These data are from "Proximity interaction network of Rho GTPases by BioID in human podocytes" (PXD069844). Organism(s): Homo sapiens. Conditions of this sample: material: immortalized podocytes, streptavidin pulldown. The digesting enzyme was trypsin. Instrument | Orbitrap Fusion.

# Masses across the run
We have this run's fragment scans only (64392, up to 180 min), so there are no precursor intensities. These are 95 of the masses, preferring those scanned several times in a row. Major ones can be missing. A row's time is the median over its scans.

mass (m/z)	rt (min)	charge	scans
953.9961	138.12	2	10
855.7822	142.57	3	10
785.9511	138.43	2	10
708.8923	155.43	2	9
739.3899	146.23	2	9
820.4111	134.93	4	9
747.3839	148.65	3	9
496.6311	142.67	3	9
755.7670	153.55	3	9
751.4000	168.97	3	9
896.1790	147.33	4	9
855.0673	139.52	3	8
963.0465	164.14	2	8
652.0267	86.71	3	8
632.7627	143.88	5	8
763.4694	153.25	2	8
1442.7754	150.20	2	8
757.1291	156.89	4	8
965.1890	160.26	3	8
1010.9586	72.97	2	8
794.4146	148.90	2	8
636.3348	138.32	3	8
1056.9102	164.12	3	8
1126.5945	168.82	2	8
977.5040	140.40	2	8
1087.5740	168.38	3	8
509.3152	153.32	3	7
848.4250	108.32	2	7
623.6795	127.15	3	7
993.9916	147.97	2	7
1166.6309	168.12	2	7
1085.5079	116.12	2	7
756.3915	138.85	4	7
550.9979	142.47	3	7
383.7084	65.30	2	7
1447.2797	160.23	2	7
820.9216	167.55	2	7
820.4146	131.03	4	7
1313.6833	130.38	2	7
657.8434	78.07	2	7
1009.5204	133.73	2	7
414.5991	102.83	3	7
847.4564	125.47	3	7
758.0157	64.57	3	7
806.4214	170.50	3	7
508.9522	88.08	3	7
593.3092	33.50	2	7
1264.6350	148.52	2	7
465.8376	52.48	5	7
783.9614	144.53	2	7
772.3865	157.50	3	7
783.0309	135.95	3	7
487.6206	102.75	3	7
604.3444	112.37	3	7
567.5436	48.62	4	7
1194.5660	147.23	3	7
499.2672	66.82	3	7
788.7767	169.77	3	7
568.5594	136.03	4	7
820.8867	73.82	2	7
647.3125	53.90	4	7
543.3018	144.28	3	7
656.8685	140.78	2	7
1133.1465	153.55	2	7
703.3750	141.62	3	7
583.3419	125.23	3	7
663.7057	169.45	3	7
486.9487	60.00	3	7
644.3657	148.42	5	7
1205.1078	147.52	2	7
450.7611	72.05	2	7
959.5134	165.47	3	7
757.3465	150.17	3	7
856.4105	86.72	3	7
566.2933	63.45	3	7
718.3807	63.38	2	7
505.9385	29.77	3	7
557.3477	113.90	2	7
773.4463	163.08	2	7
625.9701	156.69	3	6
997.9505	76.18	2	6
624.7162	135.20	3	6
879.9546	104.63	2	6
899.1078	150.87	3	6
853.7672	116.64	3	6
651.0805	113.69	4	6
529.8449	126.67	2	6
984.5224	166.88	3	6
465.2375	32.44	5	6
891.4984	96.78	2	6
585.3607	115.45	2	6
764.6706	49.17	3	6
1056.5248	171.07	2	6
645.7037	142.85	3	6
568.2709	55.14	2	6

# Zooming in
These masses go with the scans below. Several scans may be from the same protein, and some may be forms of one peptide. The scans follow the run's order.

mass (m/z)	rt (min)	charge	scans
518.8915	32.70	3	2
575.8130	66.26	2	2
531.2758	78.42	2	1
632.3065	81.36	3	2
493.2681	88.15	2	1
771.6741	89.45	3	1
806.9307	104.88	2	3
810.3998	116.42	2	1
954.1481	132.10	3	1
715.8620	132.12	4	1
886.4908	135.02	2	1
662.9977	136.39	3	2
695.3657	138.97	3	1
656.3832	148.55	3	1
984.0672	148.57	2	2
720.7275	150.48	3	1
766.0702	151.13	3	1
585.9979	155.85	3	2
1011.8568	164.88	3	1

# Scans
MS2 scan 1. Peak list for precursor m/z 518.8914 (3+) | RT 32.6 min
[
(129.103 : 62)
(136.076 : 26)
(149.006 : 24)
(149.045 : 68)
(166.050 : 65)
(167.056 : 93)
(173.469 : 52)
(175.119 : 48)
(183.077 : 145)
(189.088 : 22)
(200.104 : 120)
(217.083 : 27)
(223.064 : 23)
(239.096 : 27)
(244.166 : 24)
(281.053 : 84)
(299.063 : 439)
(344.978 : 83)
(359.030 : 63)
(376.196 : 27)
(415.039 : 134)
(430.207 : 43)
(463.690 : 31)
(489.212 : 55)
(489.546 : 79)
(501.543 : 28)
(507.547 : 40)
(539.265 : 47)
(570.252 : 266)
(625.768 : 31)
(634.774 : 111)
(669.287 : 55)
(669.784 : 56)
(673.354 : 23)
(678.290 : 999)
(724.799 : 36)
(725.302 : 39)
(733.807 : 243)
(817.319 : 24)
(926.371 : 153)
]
Marked peaks: 136.076 -> Y immonium; 175.119 -> y1; 183.077 -> b2-17; 189.088 -> internal SE-28; 200.104 -> b2; 217.083 -> internal SE; 376.196 -> y3; 430.207 -> internal SEGR; 463.690 -> y7^2+; 539.265 -> y4; 570.252 -> y9^2+; 625.768 -> y10-18^2+; 634.774 -> y10^2+; 669.287 -> y11-18^2+; 669.784 -> y11-18^2+ isotope; 678.290 -> y11^2+; 733.807 -> y12-17^2+; 926.371 -> y7
Putative peptide: AQSEGRPC[+58.0055]EYNSR
Posterior probability: 99%

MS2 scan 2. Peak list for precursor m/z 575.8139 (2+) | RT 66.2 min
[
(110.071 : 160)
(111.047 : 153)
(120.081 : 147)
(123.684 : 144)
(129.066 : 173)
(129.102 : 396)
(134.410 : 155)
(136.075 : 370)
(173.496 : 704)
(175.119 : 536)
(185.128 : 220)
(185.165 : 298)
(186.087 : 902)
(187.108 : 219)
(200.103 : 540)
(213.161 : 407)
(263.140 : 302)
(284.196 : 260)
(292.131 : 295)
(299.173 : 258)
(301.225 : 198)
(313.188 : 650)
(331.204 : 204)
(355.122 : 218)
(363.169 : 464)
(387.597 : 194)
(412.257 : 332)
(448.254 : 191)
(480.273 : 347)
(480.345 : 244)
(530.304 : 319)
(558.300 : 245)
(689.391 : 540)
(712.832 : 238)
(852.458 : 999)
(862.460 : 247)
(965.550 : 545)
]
Marked peaks: 136.075 -> Y immonium; 175.119 -> y1; 186.087 -> b2; 299.173 -> b3; 448.254 -> y4; 558.300 -> b5-17; 689.391 -> y6; 852.458 -> y7; 965.550 -> y8
Putative peptide: GQLYLQSSVR
Posterior probability: 99%

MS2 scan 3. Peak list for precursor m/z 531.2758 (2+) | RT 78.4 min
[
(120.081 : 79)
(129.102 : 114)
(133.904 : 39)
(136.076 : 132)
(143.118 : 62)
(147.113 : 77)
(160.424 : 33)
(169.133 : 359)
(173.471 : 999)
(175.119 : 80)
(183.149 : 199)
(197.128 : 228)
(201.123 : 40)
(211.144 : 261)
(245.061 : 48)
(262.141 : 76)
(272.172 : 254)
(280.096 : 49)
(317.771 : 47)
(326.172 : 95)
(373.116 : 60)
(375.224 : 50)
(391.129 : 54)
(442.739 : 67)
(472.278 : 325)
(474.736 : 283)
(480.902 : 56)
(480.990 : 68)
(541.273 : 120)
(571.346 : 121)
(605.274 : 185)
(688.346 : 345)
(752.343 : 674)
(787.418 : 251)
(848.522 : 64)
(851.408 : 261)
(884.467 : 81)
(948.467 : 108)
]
Marked peaks: 120.081 -> F immonium; 175.119 -> y1; 183.149 -> a2; 211.144 -> b2; 272.172 -> y2; 442.739 -> y8-64^2+; 474.736 -> y8^2+; 541.273 -> y5-64; 605.274 -> y5; 688.346 -> y6-64; 752.343 -> y6; 851.408 -> y7; 884.467 -> y8-64; 948.467 -> y8
Putative peptide: LPVFGM[+15.9949]EPR
Posterior probability: 99%

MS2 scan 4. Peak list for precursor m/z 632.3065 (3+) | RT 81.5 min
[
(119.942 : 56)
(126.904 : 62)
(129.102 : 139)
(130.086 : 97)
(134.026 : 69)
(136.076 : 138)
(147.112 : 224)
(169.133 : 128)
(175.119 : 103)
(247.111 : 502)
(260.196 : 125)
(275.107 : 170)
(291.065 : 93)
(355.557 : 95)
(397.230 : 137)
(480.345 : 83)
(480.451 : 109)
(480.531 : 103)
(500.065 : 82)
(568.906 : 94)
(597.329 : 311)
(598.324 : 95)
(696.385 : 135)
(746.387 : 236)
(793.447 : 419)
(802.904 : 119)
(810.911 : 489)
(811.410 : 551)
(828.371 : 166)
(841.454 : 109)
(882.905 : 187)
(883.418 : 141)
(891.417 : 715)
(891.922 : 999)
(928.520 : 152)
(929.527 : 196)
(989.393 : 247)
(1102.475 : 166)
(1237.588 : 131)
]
Marked peaks: 129.102 -> y1-18; 130.086 -> y1-17; 136.076 -> Y immonium; 147.112 -> y1; 247.111 -> a2; 260.196 -> y2; 275.107 -> b2; 291.065 -> internal C[+58.0055]E; 397.230 -> y7^2+; 597.329 -> y5; 696.385 -> y6; 746.387 -> y13^2+; 793.447 -> y7; 810.911 -> y14^2+; 811.410 -> y14^2+ isotope; 882.905 -> y15-17^2+; 891.417 -> y15^2+; 891.922 -> y15^2+ isotope; 1102.475 -> b9
Putative peptide: IC[+58.0055]EVRPC[+58.0055]GQPVYSSLK
Posterior probability: 99%

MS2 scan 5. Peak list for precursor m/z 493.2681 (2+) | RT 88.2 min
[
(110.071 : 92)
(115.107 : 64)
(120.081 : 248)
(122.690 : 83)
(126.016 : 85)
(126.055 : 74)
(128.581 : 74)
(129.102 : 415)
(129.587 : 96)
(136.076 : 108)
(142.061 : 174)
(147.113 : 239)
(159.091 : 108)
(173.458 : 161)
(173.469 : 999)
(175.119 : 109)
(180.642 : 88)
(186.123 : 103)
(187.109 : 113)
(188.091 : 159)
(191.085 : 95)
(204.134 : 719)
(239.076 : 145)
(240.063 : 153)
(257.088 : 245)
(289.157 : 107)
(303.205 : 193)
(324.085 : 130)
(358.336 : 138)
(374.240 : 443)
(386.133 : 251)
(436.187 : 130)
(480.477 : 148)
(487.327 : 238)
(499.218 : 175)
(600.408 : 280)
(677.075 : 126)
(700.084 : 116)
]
Marked peaks: 129.102 -> y1-18; 147.113 -> y1; 186.123 -> y2-18; 187.109 -> y2-17; 204.134 -> y2; 239.076 -> b2-18; 240.063 -> b2-17; 257.088 -> b2; 303.205 -> y3; 374.240 -> y4; 386.133 -> b3; 487.327 -> y5; 499.218 -> b4; 600.408 -> y6
Putative peptide: [+27.9949]-NNELIAVGK
Posterior probability: 90%

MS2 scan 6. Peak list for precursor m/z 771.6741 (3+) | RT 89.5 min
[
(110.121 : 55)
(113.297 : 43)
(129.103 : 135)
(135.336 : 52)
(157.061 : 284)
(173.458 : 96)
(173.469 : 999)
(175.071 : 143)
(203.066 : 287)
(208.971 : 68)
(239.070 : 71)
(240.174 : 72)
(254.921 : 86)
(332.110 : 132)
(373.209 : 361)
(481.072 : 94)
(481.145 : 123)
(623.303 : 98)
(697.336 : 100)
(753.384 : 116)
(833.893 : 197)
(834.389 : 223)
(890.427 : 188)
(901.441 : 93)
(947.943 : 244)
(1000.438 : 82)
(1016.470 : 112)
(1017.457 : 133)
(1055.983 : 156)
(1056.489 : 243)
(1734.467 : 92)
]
Marked peaks: 129.103 -> y1-18; 175.071 -> a2; 203.066 -> b2; 332.110 -> internal DSE; 373.209 -> y3; 623.303 -> y11^2+; 753.384 -> y13^2+; 833.893 -> y14^2+; 834.389 -> y14^2+ isotope; 890.427 -> y15^2+; 901.441 -> y8; 947.943 -> y16^2+; 1016.470 -> y9; 1055.983 -> y18^2+; 1056.489 -> y18^2+ isotope
Putative peptide: SDSEDIC[+58.0055]LFTKDEPNSTPEK
Posterior probability: 90%

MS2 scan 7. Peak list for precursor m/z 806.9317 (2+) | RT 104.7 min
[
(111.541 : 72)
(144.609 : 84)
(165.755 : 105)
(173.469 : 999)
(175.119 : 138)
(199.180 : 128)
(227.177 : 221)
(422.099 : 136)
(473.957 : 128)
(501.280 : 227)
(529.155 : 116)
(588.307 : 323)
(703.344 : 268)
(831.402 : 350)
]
Marked peaks: 175.119 -> y1; 199.180 -> a2; 227.177 -> b2; 501.280 -> y4; 588.307 -> y5; 703.344 -> y6; 831.402 -> y7
Putative peptide: LLLEEALQDSPQTR
Posterior probability: 90%

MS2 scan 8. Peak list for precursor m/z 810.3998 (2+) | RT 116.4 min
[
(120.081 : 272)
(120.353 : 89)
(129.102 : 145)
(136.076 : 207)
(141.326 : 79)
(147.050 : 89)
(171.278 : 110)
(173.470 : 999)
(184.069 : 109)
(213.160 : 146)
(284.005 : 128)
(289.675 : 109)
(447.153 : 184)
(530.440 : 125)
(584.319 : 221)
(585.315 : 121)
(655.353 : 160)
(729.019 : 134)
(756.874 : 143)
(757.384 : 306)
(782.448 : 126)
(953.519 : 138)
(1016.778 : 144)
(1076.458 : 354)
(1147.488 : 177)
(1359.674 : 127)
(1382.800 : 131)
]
Marked peaks: 120.081 -> F immonium; 213.160 -> b2; 584.319 -> y5; 655.353 -> y6; 1076.458 -> y9; 1147.488 -> y10
Putative peptide: LVFLAC[+58.0055]C[+58.0055]VAPTNPR
Posterior probability: 90%

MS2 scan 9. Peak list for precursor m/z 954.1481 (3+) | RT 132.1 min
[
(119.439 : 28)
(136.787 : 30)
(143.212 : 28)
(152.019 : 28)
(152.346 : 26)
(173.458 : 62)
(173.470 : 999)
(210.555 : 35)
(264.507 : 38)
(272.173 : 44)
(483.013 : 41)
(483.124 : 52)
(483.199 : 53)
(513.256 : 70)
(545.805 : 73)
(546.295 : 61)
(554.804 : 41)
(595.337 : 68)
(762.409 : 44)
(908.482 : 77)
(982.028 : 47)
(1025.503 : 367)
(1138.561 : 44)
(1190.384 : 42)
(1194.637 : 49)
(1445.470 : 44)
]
Marked peaks: 272.173 -> y2; 513.256 -> y10^2+; 908.482 -> b11; 1025.503 -> y10
Putative peptide: VPAAGAVAAAEVTVEDAEALPAAAGEQEPR
Posterior probability: 60%

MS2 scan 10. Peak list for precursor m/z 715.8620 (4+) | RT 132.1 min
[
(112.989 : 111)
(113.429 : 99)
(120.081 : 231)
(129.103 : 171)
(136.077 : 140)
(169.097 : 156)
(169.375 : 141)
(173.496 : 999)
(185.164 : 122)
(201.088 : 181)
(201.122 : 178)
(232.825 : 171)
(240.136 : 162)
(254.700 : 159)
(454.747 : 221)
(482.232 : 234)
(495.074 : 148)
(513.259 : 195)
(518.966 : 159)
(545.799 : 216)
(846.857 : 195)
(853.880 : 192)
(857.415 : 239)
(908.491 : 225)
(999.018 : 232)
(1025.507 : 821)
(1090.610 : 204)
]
Marked peaks: 240.136 -> internal PAA; 513.259 -> y10^2+; 857.415 -> y8; 908.491 -> b11; 1025.507 -> y10; 1090.610 -> b13-18
Putative peptide: VPAAGAVAAAEVTVEDAEALPAAAGEQEPR
Posterior probability: 60%

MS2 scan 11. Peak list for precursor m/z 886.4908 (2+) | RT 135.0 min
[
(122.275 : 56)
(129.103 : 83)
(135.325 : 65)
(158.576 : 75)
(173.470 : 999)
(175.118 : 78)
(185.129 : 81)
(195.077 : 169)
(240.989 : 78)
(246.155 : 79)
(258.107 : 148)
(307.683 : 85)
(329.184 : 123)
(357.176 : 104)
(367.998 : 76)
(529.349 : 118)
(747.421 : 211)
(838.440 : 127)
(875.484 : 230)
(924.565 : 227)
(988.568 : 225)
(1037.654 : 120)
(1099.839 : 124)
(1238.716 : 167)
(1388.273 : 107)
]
Marked peaks: 175.118 -> y1; 185.129 -> b2; 246.155 -> y2; 357.176 -> internal AEGV; 529.349 -> y5; 747.421 -> y7; 875.484 -> y8; 924.565 -> y9-64; 988.568 -> y9; 1037.654 -> y10-64
Putative peptide: IAEGVNSLLQM[+15.9949]AGLLAR
Posterior probability: 90%

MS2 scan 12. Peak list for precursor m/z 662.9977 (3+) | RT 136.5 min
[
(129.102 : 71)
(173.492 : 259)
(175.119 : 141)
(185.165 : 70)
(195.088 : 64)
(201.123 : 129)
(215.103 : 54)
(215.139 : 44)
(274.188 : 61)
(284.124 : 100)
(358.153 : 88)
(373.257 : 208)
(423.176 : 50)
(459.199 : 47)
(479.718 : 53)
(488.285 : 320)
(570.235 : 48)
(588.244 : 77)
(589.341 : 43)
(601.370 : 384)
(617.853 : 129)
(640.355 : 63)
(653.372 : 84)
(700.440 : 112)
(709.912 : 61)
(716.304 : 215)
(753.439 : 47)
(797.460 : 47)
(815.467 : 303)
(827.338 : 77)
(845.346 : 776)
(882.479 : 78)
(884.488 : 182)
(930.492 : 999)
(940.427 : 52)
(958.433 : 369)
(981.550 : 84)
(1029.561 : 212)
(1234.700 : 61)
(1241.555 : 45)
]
Marked peaks: 175.119 -> y1; 195.088 -> b2; 215.103 -> internal VD; 274.188 -> y2; 358.153 -> b3; 373.257 -> y3; 423.176 -> b8^2+; 459.199 -> b4; 479.718 -> b9^2+; 488.285 -> y4; 570.235 -> b5-18; 588.244 -> b5; 601.370 -> y5; 700.440 -> y6; 716.304 -> b7; 797.460 -> y7-18; 815.467 -> y7; 827.338 -> b8-18; 845.346 -> b8; 930.492 -> y8; 940.427 -> b9-18; 958.433 -> b9; 1029.561 -> y9
Putative peptide: GHYTEGAELVDS[+27.9949]VLDVVR
Posterior probability: 90%

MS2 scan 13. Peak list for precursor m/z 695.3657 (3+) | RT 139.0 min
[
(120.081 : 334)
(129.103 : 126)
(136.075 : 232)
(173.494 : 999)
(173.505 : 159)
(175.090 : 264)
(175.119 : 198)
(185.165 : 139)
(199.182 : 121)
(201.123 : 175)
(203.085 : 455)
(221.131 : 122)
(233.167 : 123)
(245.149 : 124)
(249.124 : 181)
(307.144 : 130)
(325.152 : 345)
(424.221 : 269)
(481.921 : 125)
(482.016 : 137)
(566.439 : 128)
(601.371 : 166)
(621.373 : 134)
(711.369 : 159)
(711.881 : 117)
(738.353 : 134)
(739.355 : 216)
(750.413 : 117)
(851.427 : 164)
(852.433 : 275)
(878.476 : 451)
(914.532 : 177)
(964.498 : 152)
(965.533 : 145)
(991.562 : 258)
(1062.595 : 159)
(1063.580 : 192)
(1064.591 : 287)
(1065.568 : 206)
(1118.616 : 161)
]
Marked peaks: 120.081 -> F immonium; 175.090 -> a2; 175.119 -> y1; 203.085 -> b2; 621.373 -> y4; 711.369 -> y12^2+; 750.413 -> y5; 878.476 -> y6; 991.562 -> y7; 1062.595 -> y8
Putative peptide: MAVTFIGNSTAIQELFK[+58.0055]R
Posterior probability: 40%

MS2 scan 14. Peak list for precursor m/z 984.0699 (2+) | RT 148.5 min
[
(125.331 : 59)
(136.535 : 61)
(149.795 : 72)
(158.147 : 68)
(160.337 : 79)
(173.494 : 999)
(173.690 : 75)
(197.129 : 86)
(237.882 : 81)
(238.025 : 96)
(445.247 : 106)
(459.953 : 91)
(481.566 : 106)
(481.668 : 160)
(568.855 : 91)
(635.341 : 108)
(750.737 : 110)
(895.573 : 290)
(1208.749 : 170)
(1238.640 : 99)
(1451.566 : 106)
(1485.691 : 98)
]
Marked peaks: 445.247 -> b4; 895.573 -> y8; 1208.749 -> y11
Putative peptide: TPVFSNIEALPANLLLVR
Posterior probability: 60%

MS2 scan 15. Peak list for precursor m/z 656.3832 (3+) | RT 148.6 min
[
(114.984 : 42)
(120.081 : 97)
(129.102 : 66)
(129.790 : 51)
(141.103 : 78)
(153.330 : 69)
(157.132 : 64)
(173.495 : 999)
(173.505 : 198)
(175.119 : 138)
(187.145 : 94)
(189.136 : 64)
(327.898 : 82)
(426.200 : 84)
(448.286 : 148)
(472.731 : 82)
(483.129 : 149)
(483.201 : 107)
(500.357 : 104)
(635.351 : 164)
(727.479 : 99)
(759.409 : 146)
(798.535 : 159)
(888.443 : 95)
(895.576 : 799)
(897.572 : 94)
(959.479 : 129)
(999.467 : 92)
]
Marked peaks: 120.081 -> F immonium; 175.119 -> y1; 448.286 -> y8^2+; 500.357 -> y4; 727.479 -> y6; 759.409 -> b7; 798.535 -> y7; 888.443 -> b8; 895.576 -> y8; 959.479 -> b9
Putative peptide: TPVFSNIEALPANLLLVR
Posterior probability: 90%

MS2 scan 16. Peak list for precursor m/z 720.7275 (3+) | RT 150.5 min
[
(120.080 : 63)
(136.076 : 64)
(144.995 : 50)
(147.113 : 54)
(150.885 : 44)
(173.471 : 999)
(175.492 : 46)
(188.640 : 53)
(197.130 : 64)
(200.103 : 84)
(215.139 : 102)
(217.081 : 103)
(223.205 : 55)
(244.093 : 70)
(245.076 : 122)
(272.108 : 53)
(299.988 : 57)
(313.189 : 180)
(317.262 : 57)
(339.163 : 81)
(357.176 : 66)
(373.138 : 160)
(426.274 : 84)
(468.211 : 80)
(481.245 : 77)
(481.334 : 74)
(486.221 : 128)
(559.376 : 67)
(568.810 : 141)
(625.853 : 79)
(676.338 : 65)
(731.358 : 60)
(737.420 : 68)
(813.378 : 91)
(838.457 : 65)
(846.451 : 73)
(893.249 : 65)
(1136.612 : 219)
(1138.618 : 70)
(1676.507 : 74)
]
Marked peaks: 147.113 -> y1; 217.081 -> a2; 245.076 -> b2; 313.189 -> internal LAQ; 373.138 -> b3; 426.274 -> internal QILA; 468.211 -> b4-18; 486.221 -> b4; 568.810 -> y11^2+; 676.338 -> y7; 737.420 -> y14-17^2+; 813.378 -> y8; 1136.612 -> y11
Putative peptide: DEQILAQLLPLLHGNVN[+0.9840]GSK
Posterior probability: 65%
Other candidates: DEQILAQLLPLLHGN[+0.9840]VNGSK, 20%
The fragments leave the site open.

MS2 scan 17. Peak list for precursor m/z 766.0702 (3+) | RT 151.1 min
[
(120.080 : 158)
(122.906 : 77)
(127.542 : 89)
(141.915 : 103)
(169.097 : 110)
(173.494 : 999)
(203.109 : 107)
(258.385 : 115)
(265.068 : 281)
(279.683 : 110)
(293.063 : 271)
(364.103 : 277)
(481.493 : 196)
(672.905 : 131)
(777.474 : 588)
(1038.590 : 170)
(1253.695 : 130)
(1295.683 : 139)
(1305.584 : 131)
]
Marked peaks: 120.080 -> F immonium; 169.097 -> internal PA; 265.068 -> a2; 293.063 -> b2; 364.103 -> b3; 777.474 -> y7; 1038.590 -> y9; 1295.683 -> y11
Putative peptide: C[+58.0055]MALAQLLVEQNFPAIAIHR
Posterior probability: 90%

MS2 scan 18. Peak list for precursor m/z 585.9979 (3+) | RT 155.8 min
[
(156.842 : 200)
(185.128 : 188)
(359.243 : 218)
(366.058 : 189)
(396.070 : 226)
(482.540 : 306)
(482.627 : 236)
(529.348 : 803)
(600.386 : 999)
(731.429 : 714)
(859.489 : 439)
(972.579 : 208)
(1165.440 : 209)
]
Relative to scan 11, this peptide measures about 16.00 Da lighter. Recurring here: that scan's b2 and y5. Shifted by that mass: scan 11's y7 to 731.429, y8 to 859.489, y9 to 972.579.
Marked peaks: 185.128 -> b2; 359.243 -> y3; 529.348 -> y5; 600.386 -> y6; 731.429 -> y7; 859.489 -> y8; 972.579 -> y9
Putative peptide: IAEGVNSLLQMAGLLAR
Posterior probability: 90%

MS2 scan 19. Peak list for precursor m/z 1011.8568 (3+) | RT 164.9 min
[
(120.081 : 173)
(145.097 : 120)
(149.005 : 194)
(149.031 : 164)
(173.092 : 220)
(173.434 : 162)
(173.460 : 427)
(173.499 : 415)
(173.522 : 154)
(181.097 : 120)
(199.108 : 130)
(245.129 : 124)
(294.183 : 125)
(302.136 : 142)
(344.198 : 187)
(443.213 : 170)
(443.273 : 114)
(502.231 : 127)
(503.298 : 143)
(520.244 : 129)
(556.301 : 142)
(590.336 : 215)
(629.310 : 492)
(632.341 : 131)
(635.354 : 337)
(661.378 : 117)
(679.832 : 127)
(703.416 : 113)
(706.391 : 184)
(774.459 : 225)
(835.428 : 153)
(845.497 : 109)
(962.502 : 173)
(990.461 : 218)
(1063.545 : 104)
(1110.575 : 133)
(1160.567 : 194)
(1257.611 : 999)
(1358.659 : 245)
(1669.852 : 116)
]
Marked peaks: 120.081 -> F immonium; 145.097 -> a2; 173.092 -> b2; 181.097 -> internal PT-18; 199.108 -> internal PT; 245.129 -> internal PF; 302.136 -> b3; 344.198 -> internal PFV; 502.231 -> b5-18; 503.298 -> y4; 520.244 -> b5; 590.336 -> internal PFVVF; 629.310 -> y11^2+; 632.341 -> y5; 679.832 -> y12^2+; 835.428 -> y15^2+; 962.502 -> b9; 990.461 -> y8; 1160.567 -> y10; 1257.611 -> y11; 1358.659 -> y12; 1669.852 -> y15
Putative peptide: TAEFAPFVVFIAAPTITPGLNEDESLQR
Posterior probability: 90%

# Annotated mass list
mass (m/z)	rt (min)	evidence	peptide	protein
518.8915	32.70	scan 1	AQSEGRPC[+58.0055]EYNSR	CCN1
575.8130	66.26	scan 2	GQLYLQSSVR	EIF2AK3
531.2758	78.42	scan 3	LPVFGM[+15.9949]EPR	CCN1
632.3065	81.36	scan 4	IC[+58.0055]EVRPC[+58.0055]GQPVYSSLK	CCN1
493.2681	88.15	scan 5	[+27.9949]-NNELIAVGK	CCN1
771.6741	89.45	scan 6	SDSEDIC[+58.0055]LFTKDEPNSTPEK	RSL1D1
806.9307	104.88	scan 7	LLLEEALQDSPQTR	APPL2
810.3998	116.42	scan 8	LVFLAC[+58.0055]C[+58.0055]VAPTNPR	MCM6
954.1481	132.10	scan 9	VPAAGAVAAAEVTVEDAEALPAAAGEQEPR (uncertain)	EIF2AK3, if the peptide is right
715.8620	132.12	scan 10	VPAAGAVAAAEVTVEDAEALPAAAGEQEPR (uncertain)	EIF2AK3, if the peptide is right
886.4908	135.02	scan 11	IAEGVNSLLQM[+15.9949]AGLLAR	RFC2
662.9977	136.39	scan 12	GHYTEGAELVDS[+27.9949]VLDVVR	TUBB (or a close relative)
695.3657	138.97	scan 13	MAVTFIGNSTAIQELFK[+58.0055]R (only a guess)	TUBB, if the peptide is right
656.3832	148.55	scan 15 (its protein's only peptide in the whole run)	TPVFSNIEALPANLLLVR	SH3RF2 (rests on one peptide)
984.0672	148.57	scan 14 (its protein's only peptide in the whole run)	TPVFSNIEALPANLLLVR (uncertain)	SH3RF2, if the peptide is right (rests on one peptide)
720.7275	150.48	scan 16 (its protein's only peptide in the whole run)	DEQILAQLLPLLHGNVN[+0.9840]GSK (site uncertain)	CHAF1A (rests on one peptide)
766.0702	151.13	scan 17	C[+58.0055]MALAQLLVEQNFPAIAIHR	DDX39A
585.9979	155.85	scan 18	IAEGVNSLLQMAGLLAR	RFC2
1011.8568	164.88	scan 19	TAEFAPFVVFIAAPTITPGLNEDESLQR	CASK

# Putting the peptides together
- Scans 1, 3, 4 and 5: 4 peptides of CCN family member 1 (CCN1, O00622). These scans cover residues 93-105, 195-203, 210-218 and 266-281 of its 381 residues.